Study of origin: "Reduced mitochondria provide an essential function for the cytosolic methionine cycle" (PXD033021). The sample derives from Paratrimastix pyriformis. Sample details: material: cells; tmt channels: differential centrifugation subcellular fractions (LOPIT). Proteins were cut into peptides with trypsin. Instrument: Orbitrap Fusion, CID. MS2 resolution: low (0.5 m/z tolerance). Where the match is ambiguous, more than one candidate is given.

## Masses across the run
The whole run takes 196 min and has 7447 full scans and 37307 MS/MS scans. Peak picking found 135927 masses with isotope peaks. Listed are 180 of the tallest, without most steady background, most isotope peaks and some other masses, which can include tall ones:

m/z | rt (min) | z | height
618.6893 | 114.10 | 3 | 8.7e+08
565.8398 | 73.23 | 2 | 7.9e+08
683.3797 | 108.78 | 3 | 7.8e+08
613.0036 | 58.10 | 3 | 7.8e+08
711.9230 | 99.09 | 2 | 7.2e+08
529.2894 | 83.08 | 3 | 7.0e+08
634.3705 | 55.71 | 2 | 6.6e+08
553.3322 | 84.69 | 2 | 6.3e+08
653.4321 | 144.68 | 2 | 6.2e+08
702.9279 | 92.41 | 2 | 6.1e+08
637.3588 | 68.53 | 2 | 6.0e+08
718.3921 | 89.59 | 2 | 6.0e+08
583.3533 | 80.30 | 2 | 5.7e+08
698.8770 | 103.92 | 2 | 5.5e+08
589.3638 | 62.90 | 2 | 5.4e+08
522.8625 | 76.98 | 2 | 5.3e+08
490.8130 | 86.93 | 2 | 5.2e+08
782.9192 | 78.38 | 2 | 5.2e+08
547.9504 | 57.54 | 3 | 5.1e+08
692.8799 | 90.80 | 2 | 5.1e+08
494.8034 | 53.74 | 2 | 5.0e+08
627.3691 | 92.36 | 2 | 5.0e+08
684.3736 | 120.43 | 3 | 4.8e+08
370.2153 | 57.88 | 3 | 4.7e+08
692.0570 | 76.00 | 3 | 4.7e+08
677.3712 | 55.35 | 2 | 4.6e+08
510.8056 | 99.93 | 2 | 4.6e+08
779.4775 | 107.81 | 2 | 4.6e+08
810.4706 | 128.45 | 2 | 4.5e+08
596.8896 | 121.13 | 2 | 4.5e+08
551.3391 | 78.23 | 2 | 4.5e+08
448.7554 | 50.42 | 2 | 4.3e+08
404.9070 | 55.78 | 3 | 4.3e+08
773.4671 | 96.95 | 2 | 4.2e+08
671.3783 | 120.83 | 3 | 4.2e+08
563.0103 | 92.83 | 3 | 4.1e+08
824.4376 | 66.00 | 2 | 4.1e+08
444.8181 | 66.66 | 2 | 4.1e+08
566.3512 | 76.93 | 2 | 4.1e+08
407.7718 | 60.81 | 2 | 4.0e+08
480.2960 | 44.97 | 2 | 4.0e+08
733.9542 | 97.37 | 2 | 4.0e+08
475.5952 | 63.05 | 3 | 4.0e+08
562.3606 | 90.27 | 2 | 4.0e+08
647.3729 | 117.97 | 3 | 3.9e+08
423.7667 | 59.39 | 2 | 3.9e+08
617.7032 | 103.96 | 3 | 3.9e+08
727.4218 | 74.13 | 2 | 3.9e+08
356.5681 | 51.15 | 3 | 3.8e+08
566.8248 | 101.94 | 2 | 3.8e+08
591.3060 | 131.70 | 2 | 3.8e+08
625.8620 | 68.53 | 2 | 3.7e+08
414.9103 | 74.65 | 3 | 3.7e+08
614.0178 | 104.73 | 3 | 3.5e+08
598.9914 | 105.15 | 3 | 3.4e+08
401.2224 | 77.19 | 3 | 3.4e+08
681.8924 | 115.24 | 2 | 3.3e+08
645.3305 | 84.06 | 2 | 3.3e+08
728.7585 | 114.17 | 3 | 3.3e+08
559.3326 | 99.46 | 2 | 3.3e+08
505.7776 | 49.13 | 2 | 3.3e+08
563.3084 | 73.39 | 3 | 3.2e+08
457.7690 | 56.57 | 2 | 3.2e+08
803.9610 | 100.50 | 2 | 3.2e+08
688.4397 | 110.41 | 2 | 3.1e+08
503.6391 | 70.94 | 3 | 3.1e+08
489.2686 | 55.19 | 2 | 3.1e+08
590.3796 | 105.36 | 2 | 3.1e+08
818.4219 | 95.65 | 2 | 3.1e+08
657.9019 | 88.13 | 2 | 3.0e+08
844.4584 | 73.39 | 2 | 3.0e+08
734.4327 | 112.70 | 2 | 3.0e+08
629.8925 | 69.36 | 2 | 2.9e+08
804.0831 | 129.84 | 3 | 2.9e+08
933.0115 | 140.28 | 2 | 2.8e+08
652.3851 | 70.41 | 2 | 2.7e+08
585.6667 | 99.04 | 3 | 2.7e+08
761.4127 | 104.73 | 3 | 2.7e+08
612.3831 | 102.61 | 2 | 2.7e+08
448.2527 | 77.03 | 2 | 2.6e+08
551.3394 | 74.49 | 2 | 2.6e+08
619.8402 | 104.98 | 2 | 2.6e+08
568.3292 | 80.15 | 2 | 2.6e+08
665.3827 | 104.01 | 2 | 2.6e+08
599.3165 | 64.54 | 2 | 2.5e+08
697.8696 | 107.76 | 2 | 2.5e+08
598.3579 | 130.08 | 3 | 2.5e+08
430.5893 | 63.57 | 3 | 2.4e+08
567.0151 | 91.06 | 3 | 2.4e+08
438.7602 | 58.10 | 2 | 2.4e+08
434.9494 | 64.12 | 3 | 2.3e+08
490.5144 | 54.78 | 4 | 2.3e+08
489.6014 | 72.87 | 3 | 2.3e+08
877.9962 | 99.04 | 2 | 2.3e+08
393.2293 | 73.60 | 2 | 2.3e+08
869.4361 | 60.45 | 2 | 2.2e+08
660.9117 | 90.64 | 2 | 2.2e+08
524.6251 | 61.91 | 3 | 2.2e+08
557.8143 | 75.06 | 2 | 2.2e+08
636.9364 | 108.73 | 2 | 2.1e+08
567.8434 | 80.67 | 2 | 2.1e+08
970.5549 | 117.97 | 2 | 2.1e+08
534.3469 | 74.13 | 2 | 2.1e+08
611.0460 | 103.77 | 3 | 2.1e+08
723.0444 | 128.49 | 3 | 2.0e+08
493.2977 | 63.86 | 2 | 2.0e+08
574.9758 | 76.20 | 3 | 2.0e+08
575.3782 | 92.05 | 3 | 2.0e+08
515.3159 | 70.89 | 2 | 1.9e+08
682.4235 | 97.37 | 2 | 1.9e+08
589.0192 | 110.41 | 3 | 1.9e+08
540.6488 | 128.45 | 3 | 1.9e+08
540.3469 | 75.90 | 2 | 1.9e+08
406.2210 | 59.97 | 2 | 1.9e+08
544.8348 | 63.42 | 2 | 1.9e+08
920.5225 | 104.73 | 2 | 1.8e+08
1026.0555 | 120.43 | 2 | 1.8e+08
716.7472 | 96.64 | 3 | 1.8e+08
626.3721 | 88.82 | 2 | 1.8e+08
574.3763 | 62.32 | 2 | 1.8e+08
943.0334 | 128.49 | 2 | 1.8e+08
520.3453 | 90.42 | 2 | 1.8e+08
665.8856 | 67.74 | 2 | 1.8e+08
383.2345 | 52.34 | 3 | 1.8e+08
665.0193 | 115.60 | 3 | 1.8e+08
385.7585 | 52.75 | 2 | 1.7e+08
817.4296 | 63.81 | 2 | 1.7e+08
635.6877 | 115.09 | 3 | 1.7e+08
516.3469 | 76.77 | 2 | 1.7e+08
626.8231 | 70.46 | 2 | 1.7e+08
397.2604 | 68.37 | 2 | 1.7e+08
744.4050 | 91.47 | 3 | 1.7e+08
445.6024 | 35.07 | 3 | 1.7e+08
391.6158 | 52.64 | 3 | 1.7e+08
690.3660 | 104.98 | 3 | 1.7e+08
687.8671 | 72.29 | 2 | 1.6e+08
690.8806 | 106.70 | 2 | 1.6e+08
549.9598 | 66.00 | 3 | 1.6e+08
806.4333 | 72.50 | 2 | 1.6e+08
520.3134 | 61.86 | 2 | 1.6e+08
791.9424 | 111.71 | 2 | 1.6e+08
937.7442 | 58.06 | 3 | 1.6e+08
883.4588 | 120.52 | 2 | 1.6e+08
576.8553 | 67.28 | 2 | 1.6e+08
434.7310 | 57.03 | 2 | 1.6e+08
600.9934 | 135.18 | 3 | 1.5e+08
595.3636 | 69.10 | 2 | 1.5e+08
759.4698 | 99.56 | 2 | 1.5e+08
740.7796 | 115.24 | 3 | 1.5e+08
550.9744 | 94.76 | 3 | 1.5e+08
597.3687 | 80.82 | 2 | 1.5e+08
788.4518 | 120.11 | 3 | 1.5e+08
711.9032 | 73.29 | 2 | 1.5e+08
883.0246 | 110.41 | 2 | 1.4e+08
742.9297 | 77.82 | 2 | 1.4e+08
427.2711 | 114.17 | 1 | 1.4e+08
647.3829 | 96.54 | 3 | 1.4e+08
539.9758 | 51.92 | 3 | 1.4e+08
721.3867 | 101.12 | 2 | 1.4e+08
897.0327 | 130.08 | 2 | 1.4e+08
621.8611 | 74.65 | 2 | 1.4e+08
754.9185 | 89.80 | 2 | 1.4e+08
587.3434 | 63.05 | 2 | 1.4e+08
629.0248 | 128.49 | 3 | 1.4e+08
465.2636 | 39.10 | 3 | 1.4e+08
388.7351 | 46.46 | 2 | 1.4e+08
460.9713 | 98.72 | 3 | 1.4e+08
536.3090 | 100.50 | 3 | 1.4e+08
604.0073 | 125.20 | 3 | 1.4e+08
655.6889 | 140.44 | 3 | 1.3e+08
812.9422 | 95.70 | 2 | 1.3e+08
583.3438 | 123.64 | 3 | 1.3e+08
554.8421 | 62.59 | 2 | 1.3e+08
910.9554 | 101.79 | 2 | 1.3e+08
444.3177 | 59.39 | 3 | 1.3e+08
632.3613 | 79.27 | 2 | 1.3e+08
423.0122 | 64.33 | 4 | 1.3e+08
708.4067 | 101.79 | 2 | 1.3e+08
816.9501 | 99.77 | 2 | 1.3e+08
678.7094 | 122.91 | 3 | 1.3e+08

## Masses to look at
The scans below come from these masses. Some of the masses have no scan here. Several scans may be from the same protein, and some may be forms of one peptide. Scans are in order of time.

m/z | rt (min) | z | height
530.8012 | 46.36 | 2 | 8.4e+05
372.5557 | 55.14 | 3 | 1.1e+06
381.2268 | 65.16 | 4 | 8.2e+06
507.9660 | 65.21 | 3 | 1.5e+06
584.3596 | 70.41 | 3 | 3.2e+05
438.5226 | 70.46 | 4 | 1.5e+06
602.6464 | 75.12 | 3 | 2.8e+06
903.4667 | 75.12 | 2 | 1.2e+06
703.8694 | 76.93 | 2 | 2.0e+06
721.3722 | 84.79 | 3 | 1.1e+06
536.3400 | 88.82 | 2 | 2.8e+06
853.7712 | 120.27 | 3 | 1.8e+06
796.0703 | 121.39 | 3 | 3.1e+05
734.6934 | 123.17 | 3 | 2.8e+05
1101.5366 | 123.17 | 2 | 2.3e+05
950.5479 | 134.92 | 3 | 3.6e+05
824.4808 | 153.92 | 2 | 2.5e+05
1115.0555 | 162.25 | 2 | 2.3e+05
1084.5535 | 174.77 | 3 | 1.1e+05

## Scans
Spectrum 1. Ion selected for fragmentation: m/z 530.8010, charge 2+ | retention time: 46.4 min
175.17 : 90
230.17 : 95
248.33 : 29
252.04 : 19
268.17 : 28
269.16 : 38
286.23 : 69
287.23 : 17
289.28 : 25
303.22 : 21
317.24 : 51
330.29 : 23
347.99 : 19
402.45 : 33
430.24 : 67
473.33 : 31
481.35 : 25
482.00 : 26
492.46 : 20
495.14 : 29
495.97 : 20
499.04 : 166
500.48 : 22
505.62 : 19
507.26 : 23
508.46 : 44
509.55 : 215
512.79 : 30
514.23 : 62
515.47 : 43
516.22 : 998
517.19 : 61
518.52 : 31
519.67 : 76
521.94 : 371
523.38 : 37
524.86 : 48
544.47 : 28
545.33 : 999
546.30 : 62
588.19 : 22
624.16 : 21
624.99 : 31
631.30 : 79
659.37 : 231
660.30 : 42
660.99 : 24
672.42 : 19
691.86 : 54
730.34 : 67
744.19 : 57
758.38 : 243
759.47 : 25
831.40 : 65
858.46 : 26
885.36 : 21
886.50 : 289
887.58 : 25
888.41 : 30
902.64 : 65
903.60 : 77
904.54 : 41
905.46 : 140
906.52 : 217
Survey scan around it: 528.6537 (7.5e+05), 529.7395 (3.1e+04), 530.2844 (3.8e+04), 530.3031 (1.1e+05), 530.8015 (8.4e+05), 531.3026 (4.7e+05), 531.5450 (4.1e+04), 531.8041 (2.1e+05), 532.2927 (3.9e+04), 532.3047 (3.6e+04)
Assignment: no reliable match

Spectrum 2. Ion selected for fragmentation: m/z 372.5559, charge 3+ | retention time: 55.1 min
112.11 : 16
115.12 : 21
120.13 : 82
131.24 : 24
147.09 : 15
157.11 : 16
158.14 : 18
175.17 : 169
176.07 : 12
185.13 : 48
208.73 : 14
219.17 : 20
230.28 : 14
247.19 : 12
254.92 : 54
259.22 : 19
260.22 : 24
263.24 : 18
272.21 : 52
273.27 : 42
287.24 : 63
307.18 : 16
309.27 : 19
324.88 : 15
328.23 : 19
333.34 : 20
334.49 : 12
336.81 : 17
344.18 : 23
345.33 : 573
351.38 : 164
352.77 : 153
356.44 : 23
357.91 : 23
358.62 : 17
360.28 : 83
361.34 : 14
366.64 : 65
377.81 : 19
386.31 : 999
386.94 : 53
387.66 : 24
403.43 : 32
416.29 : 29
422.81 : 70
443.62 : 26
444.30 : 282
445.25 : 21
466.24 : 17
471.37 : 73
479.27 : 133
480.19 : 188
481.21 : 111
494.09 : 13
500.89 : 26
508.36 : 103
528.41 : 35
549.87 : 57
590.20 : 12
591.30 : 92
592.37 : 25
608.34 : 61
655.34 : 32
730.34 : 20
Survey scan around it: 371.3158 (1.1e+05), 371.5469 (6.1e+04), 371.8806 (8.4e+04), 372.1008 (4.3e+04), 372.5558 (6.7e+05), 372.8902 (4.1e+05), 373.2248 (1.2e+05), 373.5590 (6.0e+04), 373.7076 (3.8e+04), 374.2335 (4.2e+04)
Assignment: (+229.16)-DVFRPPR (0.90)
From: Transmembrane 9 superfamily member (PAPYR_7008, A0ABQ8UI02)
Explained peaks: 175.17 (y1), 272.21 (y2), 185.13 (y3(2+)), 386.31 (y6(2+)), 345.33 (b1), 444.30 (b2), 591.30 (b3), 422.81 (b5(2+)), 471.37 (b6(2+)), 508.36 (y4-NH3), 416.29 (a2), 120.13 (immonium F), 445.25 (b2 M+1), 592.37 (b3 M+1)

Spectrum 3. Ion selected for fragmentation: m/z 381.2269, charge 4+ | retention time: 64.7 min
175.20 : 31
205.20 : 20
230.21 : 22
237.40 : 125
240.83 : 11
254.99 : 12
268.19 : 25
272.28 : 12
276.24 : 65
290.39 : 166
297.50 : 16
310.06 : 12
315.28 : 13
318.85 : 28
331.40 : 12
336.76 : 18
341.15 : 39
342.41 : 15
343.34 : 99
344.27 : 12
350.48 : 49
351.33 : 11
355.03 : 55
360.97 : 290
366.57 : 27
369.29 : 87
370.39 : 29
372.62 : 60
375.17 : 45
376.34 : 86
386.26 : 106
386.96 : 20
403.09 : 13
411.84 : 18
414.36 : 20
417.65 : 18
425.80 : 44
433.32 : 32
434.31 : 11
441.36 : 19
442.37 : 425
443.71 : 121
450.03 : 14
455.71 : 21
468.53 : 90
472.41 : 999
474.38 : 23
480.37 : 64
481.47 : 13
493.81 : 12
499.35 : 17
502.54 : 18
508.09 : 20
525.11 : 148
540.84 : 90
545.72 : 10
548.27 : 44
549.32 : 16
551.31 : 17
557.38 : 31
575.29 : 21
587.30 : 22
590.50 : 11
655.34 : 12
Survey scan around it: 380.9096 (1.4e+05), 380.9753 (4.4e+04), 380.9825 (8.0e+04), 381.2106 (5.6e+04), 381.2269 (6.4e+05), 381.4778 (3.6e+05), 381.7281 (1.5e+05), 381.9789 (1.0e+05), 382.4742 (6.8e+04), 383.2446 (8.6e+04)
Assignment: (+229.16)-LVHGDVFRPPR (0.99)
From: Transmembrane 9 superfamily member (PAPYR_7008, A0ABQ8UI02)
Explained peaks: 175.20 (y1), 369.29 (y3), 386.26 (y6(2+)), 443.71 (y7(2+)), 472.41 (y8(2+)), 540.84 (y9(2+)), 360.97 (y9(3+)), 343.34 (b1), 442.37 (b2), 290.39 (b3(2+)), 318.85 (b4(2+)), 376.34 (b5(2+)), 425.80 (b6(2+)), 414.36 (a2), 370.39 (y3 M+1)

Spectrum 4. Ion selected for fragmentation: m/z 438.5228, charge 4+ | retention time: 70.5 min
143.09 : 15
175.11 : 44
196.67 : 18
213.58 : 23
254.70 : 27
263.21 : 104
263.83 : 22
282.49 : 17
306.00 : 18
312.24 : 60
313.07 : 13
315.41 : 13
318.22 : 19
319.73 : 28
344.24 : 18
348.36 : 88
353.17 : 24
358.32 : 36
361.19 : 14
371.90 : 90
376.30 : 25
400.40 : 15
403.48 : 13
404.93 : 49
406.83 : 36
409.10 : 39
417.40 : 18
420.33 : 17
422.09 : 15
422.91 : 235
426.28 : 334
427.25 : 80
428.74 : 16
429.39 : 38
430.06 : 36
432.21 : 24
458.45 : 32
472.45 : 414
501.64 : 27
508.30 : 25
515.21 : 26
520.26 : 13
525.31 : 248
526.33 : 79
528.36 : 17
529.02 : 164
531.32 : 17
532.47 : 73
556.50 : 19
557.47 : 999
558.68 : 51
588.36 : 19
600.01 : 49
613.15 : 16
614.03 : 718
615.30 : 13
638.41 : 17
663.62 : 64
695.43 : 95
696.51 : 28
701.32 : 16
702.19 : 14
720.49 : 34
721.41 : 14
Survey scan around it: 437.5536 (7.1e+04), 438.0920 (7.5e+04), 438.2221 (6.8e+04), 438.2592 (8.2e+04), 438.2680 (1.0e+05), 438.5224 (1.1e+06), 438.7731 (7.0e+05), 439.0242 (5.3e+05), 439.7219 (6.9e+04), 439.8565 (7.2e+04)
Assignment: (+229.16)-K(+229.16)QEVLGIVNHR (0.99)
From: Uncharacterized protein (PAPYR_9687, A0ABQ8U7T9)
Explained peaks: 175.11 (y1), 312.24 (y2), 426.28 (y3), 525.31 (y4), 263.21 (y4(2+)), 319.73 (y5(2+)), 695.43 (y6), 348.36 (y6(2+)), 404.93 (y7(2+)), 358.32 (b2(2+)), 422.91 (b3(2+)), 472.45 (b4(2+)), 529.02 (b5(2+)), 557.47 (b6(2+)), 614.03 (b7(2+)), 663.62 (b8(2+)), 720.49 (b9(2+)), 508.30 (y4-NH3), 427.25 (y3 M+1), 526.33 (y4 M+1), 696.51 (y6 M+1)

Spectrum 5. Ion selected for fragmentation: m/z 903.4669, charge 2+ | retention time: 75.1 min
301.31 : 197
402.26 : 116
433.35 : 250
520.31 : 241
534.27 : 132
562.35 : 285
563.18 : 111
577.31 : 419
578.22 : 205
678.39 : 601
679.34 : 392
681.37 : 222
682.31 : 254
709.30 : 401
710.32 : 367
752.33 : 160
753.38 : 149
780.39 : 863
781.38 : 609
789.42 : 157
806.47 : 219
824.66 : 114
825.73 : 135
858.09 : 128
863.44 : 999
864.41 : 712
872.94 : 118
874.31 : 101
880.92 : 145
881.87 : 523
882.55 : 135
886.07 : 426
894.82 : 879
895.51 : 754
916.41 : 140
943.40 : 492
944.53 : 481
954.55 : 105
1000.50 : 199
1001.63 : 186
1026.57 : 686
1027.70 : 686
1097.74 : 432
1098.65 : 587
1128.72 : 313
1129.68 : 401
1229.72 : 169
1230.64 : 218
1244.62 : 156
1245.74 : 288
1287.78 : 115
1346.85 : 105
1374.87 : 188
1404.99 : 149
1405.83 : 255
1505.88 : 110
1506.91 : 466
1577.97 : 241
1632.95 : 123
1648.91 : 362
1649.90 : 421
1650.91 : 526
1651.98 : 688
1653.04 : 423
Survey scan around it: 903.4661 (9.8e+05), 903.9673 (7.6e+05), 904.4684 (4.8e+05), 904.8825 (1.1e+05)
Assignment: (+229.16)-ATC(+57.02)FAYGQTGSGK(+229.16) (0.99)
From: Kinesin-like protein (PAPYR_3105, A0ABQ8UPW0)
Explained peaks: 433.35 (y2), 520.31 (y3), 577.31 (y4), 678.39 (y5), 806.47 (y6), 863.44 (y7), 1026.57 (y8), 1097.74 (y9), 1244.62 (y10), 1505.88 (y12), 301.31 (b1), 402.26 (b2), 562.35 (b3), 709.30 (b4), 780.39 (b5), 943.40 (b6), 1000.50 (b7), 789.42 (y6-NH3), 534.27 (a3), 681.37 (a4), 752.33 (a5), 894.82 (prec-H2O(2+)), 563.18 (b3 M+1), 578.22 (y4 M+1), 864.41 (y7 M+1)

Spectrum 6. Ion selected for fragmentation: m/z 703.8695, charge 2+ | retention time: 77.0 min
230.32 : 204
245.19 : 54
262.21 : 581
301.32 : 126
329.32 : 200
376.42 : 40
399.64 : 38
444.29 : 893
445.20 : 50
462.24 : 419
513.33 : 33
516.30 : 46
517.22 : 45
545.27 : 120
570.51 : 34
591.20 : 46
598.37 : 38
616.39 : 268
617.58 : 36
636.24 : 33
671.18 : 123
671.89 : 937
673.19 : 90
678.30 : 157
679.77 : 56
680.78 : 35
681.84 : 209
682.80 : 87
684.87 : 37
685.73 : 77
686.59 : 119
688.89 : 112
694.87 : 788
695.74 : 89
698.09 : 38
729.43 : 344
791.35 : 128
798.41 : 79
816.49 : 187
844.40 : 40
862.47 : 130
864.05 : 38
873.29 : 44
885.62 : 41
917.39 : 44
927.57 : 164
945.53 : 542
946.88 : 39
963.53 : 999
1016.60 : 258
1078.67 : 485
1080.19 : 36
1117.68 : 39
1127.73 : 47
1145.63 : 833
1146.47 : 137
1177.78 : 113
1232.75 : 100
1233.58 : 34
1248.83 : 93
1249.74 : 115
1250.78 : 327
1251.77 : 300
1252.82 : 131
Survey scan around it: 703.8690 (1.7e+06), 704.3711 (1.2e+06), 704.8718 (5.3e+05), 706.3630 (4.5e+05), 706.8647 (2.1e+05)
Assignment: (+229.16)-VDTALSEAESR (0.99)
From: Uncharacterized protein (PAPYR_9687, A0ABQ8U7T9)
Explained peaks: 262.21 (y2), 462.24 (y4), 591.20 (y5), 678.30 (y6), 791.35 (y7), 862.47 (y8), 963.53 (y9), 1078.67 (y10), 329.32 (b1), 444.29 (b2), 545.27 (b3), 616.39 (b4), 729.43 (b5), 816.49 (b6), 945.53 (b7), 1016.60 (b8), 1145.63 (b9), 1232.75 (b10), 245.19 (y2-NH3), 844.40 (y8-H2O), 598.37 (b4-H2O), 798.41 (b6-H2O), 927.57 (b7-H2O), 1127.73 (b9-H2O), 301.32 (a1), 1117.68 (a9), 694.87 (prec-H2O(2+)), 617.58 (b4 M+1), 1146.47 (b9 M+1), 1233.58 (b10 M+1)

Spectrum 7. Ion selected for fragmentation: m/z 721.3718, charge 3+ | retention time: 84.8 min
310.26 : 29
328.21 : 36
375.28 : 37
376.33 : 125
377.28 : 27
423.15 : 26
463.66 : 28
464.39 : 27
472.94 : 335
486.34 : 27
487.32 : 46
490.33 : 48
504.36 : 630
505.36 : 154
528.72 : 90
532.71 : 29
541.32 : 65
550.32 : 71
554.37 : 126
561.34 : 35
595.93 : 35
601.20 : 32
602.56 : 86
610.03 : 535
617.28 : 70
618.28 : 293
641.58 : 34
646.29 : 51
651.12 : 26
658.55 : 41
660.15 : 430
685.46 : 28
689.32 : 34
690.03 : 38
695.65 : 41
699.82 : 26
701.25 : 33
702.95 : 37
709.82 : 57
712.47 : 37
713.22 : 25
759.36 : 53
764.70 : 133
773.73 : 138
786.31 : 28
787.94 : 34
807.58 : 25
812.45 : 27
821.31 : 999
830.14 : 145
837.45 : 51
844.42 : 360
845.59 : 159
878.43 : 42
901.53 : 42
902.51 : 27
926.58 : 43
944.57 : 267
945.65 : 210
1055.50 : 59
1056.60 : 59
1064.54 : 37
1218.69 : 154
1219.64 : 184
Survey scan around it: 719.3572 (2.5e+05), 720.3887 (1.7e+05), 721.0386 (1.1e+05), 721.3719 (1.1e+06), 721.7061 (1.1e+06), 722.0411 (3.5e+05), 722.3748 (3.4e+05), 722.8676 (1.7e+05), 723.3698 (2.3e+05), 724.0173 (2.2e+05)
Assignment: (+229.16)-SEDPDAPNYPETIQK(+229.16) (0.99)
From: DNA helicase (PAPYR_6963, A0ABQ8UJ77)
Explained peaks: 376.33 (y1), 504.36 (y2), 944.57 (y6), 472.94 (y6(2+)), 554.37 (y7(2+)), 660.15 (y9(2+)), 695.65 (y10(2+)), 561.34 (b3), 844.42 (b6), 1055.50 (b8), 528.72 (b8(2+)), 1218.69 (b9), 610.03 (b9(2+)), 773.73 (b12(2+)), 830.14 (b13(2+)), 486.34 (y2-H2O), 487.32 (y2-NH3), 926.58 (y6-H2O), 602.56 (y8-H2O(2+)), 377.28 (y1 M+1), 505.36 (y2 M+1), 845.59 (b6 M+1)

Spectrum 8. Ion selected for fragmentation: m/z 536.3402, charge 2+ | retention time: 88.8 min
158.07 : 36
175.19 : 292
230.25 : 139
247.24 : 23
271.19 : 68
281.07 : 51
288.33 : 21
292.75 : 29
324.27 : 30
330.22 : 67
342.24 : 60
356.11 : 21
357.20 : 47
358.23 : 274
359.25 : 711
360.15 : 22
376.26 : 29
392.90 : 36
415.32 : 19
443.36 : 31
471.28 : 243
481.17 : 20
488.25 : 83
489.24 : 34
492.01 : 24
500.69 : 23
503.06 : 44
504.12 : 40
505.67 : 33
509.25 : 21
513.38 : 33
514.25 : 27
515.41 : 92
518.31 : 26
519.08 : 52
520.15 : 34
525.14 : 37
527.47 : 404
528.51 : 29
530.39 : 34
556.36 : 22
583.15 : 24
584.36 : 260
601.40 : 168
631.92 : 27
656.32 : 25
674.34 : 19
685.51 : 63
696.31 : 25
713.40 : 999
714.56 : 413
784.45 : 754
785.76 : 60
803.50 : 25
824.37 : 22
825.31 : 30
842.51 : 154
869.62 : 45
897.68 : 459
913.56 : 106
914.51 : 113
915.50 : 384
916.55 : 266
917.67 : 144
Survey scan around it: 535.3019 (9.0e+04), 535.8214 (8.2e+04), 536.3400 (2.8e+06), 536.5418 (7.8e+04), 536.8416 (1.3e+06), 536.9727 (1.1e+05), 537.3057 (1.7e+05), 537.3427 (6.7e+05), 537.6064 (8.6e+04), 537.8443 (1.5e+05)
Assignment: (+229.16)-QLLEAIR (0.80); else (+229.16)-QLLEALR (0.15)
The I/L forms fit the peaks equally well.
From: Uncharacterized protein (PAPYR_9687, A0ABQ8U7T9)
Explained peaks, assuming the first: 175.19 (y1), 288.33 (y2), 359.25 (y3), 488.25 (y4), 601.40 (y5), 358.23 (b1), 471.28 (b2), 584.36 (b3), 713.40 (b4), 784.45 (b5), 897.68 (b6), 158.07 (y1-NH3), 271.19 (y2-NH3), 342.24 (y3-NH3), 330.22 (a1), 443.36 (a2), 556.36 (a3), 527.47 (prec-H2O(2+)), 360.15 (y3 M+1), 489.24 (y4 M+1)

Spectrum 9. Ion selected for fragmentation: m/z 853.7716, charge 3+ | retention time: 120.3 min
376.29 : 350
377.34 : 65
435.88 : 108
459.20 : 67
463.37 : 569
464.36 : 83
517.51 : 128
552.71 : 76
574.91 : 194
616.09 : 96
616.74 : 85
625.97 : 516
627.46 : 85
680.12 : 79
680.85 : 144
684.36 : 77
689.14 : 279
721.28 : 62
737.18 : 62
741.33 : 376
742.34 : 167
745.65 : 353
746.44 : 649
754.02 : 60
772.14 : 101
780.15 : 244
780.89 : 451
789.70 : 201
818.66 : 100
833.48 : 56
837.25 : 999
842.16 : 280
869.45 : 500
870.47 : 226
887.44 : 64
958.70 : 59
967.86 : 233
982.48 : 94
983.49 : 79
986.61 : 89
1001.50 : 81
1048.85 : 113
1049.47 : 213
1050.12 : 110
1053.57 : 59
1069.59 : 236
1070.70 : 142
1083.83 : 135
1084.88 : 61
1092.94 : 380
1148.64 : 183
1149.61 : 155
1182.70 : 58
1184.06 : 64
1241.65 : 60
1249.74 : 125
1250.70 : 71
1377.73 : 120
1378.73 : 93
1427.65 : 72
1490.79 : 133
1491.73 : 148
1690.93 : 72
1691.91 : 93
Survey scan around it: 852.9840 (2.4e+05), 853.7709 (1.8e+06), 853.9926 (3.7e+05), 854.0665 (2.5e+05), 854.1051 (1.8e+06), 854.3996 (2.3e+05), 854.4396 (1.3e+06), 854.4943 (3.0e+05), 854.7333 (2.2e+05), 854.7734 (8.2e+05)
Assignment: (+229.16)-EGIDENNFTQLSIQDYSK(+229.16) (0.99)
From: Kinesin-like protein (PAPYR_3105, A0ABQ8UPW0)
Explained peaks: 376.29 (y1), 463.37 (y2), 741.33 (y4), 869.45 (y5), 982.48 (y6), 1069.59 (y7), 1182.70 (y8), 780.15 (y11(2+)), 837.25 (y12(2+)), 887.44 (b6), 1001.50 (b7), 1148.64 (b8), 574.91 (b8(2+)), 1249.74 (b9), 1377.73 (b10), 1490.79 (b11), 745.65 (b11(2+)), 789.70 (b12(2+)), 1690.93 (b13), 967.86 (b15(2+)), 1049.47 (b16(2+)), 1092.94 (b17(2+)), 377.34 (y1 M+1), 464.36 (y2 M+1), 742.34 (y4 M+1), 1070.70 (y7 M+1), 1149.61 (b8 M+1), 1250.70 (b9 M+1), 1378.73 (b10 M+1), 1491.73 (b11 M+1), 1691.91 (b13 M+1)

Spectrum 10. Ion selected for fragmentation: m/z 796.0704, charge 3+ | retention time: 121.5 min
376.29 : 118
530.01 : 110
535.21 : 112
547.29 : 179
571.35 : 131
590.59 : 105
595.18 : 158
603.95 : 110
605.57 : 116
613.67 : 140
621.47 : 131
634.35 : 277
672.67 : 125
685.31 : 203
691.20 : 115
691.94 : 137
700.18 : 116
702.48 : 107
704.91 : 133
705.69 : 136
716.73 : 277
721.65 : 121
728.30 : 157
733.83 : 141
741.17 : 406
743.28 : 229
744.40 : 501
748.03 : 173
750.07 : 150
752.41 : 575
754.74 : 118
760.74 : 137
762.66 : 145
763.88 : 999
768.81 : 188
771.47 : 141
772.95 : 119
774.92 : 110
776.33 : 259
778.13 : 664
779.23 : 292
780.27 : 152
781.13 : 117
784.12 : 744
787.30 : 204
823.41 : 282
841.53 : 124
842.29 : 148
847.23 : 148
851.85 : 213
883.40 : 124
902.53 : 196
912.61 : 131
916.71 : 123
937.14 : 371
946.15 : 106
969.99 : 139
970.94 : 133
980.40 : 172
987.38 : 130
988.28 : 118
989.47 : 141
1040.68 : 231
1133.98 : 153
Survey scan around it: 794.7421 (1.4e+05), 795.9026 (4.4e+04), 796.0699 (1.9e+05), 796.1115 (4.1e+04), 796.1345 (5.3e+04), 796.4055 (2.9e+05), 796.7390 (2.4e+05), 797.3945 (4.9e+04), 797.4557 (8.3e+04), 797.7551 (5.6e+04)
Assignment: (+229.16)-QLQELAQTSGFAAAGTSSSTTT (0.90)
From: Multidrug resistance-associated protein (PAPYR_4396, A0ABQ8UQM7)
Explained peaks: 741.17 (y8), 883.40 (y10), 728.30 (b4), 841.53 (b5), 716.73 (b11(2+)), 752.41 (b12(2+)), 851.85 (b15(2+)), 902.53 (b16(2+)), 946.15 (b17(2+)), 989.47 (b18(2+)), 1133.98 (b21(2+)), 937.14 (b17-H2O(2+)), 571.35 (a3 or b8(2+)), 823.41 (b14(2+) or b5-H2O)

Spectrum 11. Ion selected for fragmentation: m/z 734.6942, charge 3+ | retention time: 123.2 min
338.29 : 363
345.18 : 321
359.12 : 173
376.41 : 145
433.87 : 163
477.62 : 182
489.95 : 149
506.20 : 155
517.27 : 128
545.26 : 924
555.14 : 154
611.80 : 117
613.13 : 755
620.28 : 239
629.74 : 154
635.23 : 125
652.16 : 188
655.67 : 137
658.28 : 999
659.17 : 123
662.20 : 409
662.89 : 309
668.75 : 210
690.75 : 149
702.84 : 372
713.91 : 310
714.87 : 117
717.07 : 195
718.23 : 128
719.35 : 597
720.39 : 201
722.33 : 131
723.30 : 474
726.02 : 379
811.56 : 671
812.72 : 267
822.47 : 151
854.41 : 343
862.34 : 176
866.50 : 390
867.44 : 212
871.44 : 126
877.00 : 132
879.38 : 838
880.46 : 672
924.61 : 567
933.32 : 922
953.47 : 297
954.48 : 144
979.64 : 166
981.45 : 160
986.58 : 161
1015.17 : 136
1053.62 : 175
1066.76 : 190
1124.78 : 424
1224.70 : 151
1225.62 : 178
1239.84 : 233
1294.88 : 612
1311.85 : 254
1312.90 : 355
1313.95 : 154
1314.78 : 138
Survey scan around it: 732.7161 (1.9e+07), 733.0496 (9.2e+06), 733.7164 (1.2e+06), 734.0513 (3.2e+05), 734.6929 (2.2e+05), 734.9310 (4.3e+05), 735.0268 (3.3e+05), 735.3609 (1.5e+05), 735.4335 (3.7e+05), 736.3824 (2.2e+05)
Assignment: (+229.16)-FDQVFDQDVGNEQIYR (0.99)
From: Kinesin-like protein (PAPYR_3105, A0ABQ8UPW0)
Explained peaks: 338.29 (y2), 822.47 (y6), 879.38 (y7), 489.95 (y8(2+)), 668.75 (y11(2+)), 620.28 (b3), 719.35 (b4), 866.50 (b5), 981.45 (b6), 1224.70 (b8), 613.13 (b8(2+)), 662.20 (b9(2+)), 690.75 (b10(2+)), 933.32 (b14(2+)), 862.34 (y7-NH3), 953.47 (a6), 720.39 (b4 M+1), 867.44 (b5 M+1)

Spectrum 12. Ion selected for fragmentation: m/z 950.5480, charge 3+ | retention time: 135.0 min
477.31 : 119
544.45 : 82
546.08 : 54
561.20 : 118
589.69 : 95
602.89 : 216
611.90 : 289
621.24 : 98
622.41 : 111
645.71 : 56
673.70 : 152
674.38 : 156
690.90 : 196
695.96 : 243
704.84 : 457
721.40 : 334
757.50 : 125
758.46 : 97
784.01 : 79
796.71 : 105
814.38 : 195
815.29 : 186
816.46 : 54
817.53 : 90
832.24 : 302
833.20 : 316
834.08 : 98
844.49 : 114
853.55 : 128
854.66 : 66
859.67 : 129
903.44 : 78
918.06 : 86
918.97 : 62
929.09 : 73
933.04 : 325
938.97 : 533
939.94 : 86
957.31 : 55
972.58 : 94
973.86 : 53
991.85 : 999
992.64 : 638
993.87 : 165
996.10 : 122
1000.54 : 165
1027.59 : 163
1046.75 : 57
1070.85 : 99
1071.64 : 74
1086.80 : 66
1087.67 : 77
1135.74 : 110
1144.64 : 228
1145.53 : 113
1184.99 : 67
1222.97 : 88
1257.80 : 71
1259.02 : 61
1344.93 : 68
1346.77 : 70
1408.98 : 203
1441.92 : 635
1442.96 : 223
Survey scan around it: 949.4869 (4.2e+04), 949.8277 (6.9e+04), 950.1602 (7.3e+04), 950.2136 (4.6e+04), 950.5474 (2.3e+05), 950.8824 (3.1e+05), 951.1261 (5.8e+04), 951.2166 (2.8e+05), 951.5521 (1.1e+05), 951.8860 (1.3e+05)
Assignment: (+229.16)-K(+229.16)GIPVPATWPSLGDITVDQAVAR (0.99)
From: Multidrug resistance-associated protein (PAPYR_4396, A0ABQ8UQM7)
Explained peaks: 544.45 (y5), 859.67 (y8), 972.58 (y9), 1087.67 (y10), 1144.64 (y11), 1257.80 (y12), 1344.93 (y13), 1441.92 (y14), 721.40 (y14(2+)), 814.38 (y15(2+)), 757.50 (b3), 1222.97 (b8), 1408.98 (b9), 704.84 (b9(2+)), 853.55 (b12(2+)), 996.10 (b15(2+)), 1046.75 (b16(2+)), 1145.53 (y11 M+1), 1442.96 (y14 M+1)

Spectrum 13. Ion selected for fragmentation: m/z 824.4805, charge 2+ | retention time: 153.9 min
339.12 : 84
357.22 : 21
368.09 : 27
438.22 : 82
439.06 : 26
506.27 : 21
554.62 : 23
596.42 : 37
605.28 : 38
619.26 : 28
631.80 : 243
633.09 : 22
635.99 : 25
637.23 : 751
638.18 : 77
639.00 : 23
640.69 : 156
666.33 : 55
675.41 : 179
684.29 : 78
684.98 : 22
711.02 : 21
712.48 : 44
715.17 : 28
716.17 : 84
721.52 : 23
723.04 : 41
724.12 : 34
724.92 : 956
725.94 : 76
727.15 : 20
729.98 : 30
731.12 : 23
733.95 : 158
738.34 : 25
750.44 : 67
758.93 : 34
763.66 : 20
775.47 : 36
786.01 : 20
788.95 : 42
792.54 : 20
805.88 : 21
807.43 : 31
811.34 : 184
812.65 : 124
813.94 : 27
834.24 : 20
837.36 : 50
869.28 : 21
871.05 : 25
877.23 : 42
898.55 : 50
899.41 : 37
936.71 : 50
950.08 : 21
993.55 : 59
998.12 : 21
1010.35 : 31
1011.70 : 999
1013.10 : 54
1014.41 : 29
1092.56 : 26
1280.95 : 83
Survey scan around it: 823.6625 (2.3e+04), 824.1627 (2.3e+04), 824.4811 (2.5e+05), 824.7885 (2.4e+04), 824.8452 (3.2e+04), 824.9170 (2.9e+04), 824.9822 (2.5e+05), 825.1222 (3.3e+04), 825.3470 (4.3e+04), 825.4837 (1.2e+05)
Assignment: (+229.16)-IQQLVSLPTASVY (0.99)
From: DNA helicase (PAPYR_6963, A0ABQ8UJ77)
Explained peaks: 368.09 (y3), 637.23 (y6), 750.44 (y7), 837.36 (y8), 712.48 (b4), 811.34 (b5), 898.55 (b6), 1011.70 (b7), 1280.95 (b10), 619.26 (y6-H2O), 993.55 (b7-H2O), 638.18 (y6 M+1), 899.41 (b6 M+1)

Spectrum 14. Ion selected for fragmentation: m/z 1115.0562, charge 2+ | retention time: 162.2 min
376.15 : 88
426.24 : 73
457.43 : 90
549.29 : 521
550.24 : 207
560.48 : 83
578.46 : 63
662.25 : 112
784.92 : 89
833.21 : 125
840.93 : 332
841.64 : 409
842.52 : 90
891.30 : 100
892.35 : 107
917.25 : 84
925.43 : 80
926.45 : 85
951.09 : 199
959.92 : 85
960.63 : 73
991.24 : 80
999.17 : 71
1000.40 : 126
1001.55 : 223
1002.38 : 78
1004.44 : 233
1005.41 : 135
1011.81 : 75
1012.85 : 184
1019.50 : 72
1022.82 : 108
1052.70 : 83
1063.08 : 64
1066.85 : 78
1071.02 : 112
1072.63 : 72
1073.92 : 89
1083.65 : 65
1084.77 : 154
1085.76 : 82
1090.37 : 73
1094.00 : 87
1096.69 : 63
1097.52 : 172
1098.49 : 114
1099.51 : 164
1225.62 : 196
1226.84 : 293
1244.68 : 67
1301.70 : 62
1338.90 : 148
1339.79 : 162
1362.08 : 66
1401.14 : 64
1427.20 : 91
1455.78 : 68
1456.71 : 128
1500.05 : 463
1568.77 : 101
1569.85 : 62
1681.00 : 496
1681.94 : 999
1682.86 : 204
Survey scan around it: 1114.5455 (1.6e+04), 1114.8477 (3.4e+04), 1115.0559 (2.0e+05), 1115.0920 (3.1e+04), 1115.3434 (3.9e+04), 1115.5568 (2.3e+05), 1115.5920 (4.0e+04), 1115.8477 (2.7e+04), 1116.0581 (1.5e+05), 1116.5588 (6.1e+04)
Assignment: (+229.16)-QGYYANWILDNLPSASTS (0.80); else anything else (0.20)
From: Transmembrane 9 superfamily member (PAPYR_7008, A0ABQ8UI02), if the peptide is right
Explained peaks: 549.29 (y6), 662.25 (y7), 891.30 (y9), 1004.44 (y10), 578.46 (b3), 926.45 (b6), 1225.62 (b8), 1338.90 (b9), 1681.00 (b12), 1099.51 (y11-H2O), 560.48 (b3-H2O), 1005.41 (y10 M+1)

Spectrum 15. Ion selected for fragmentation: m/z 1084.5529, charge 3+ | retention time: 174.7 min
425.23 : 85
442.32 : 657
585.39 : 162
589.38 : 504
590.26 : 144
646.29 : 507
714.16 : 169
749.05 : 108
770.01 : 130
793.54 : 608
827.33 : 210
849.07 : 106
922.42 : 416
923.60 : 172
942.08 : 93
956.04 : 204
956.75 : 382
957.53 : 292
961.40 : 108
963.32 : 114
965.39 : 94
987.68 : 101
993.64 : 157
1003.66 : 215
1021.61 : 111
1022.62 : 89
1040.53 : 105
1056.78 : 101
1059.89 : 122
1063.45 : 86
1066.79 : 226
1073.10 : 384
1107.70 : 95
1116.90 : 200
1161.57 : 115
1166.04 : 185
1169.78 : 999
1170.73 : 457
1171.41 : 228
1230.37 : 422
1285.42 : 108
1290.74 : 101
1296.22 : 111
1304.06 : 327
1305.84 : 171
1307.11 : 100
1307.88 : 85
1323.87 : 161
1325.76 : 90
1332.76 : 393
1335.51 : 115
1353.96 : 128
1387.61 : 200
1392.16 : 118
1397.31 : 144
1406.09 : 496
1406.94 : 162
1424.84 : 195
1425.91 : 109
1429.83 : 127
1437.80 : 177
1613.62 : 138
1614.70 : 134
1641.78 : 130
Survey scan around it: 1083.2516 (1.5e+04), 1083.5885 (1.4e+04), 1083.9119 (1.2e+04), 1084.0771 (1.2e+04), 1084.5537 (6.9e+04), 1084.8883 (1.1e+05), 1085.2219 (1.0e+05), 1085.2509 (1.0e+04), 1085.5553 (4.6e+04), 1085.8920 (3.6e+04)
Assignment: (+229.16)-ANWILDNLPSASTSSTDEVVEFGFPLGR (0.99)
From: Transmembrane 9 superfamily member (PAPYR_7008, A0ABQ8UI02)
Explained peaks: 442.32 (y4), 589.38 (y5), 646.29 (y6), 793.54 (y7), 922.42 (y8), 1021.61 (y9), 993.64 (y19(2+)), 827.33 (b5), 1056.78 (b7), 1169.78 (b8), 1353.96 (b10), 1424.84 (b11), 1066.79 (b18(2+)), 1166.04 (b20(2+)), 1230.37 (b21(2+)), 1304.06 (b22(2+)), 1406.09 (b24(2+)), 425.23 (y4-NH3), 1003.66 (y9-H2O), 590.26 (y5 M+1), 923.60 (y8 M+1), 1022.62 (y9 M+1), 1170.73 (b8 M+1), 1425.91 (b11 M+1)

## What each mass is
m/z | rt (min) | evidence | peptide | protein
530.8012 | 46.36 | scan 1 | unlabelled | -
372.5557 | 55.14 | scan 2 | (+229.16)-DVFRPPR | Transmembrane 9 superfamily member (A0ABQ8UI02)
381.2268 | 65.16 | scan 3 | (+229.16)-LVHGDVFRPPR | Transmembrane 9 superfamily member (A0ABQ8UI02)
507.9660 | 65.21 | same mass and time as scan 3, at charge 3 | (+229.16)-LVHGDVFRPPR | Transmembrane 9 superfamily member (A0ABQ8UI02)
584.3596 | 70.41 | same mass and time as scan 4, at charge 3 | (+229.16)-K(+229.16)QEVLGIVNHR | Uncharacterized protein (A0ABQ8U7T9)
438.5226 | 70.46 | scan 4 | (+229.16)-K(+229.16)QEVLGIVNHR | Uncharacterized protein (A0ABQ8U7T9)
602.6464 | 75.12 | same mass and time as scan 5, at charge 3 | (+229.16)-ATC(+57.02)FAYGQTGSGK(+229.16) | Kinesin-like protein (A0ABQ8UPW0)
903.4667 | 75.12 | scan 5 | (+229.16)-ATC(+57.02)FAYGQTGSGK(+229.16) | Kinesin-like protein (A0ABQ8UPW0)
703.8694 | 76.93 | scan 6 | (+229.16)-VDTALSEAESR | Uncharacterized protein (A0ABQ8U7T9)
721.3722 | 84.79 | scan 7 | (+229.16)-SEDPDAPNYPETIQK(+229.16) | DNA helicase (A0ABQ8UJ77)
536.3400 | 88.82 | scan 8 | (+229.16)-QLLEAIR (I or L uncertain) | Uncharacterized protein (A0ABQ8U7T9)
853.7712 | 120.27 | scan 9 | (+229.16)-EGIDENNFTQLSIQDYSK(+229.16) | Kinesin-like protein (A0ABQ8UPW0)
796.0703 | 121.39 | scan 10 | (+229.16)-QLQELAQTSGFAAAGTSSSTTT | Multidrug resistance-associated protein (A0ABQ8UQM7)
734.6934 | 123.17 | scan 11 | (+229.16)-FDQVFDQDVGNEQIYR | Kinesin-like protein (A0ABQ8UPW0)
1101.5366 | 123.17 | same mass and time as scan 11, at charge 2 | (+229.16)-FDQVFDQDVGNEQIYR | Kinesin-like protein (A0ABQ8UPW0)
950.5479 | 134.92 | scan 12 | (+229.16)-K(+229.16)GIPVPATWPSLGDITVDQAVAR | Multidrug resistance-associated protein (A0ABQ8UQM7)
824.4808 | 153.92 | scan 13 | (+229.16)-IQQLVSLPTASVY | DNA helicase (A0ABQ8UJ77)
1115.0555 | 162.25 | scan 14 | (+229.16)-QGYYANWILDNLPSASTS (uncertain) | Transmembrane 9 superfamily member (A0ABQ8UI02), if the peptide is right
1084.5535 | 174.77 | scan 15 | (+229.16)-ANWILDNLPSASTSSTDEVVEFGFPLGR | Transmembrane 9 superfamily member (A0ABQ8UI02)

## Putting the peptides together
- Scans 2, 3 and 15: 3 peptides of Transmembrane 9 superfamily member (PAPYR_7008, A0ABQ8UI02). These scans cover residues 131-158 and 350-360 of its 663 residues. Scan 14 may belong here too.
- Scans 4, 6 and 8: 3 peptides of Uncharacterized protein (PAPYR_9687, A0ABQ8U7T9). These scans cover residues 678-688, 729-739 and 829-835 of its 1267 residues.
- Scans 5, 9 and 11: 3 peptides of Kinesin-like protein (PAPYR_3105, A0ABQ8UPW0). These scans cover residues 26-43, 182-197 and 213-225 of its 408 residues.
- Scans 7 and 13: 2 peptides of DNA helicase (PAPYR_6963, A0ABQ8UJ77). These scans cover residues 26-40 and 263-275 of its 668 residues.
- Scans 10 and 12: 2 peptides of Multidrug resistance-associated protein (PAPYR_4396, A0ABQ8UQM7). These scans cover residues 1207-1229 and 1464-1485 of its 1485 residues.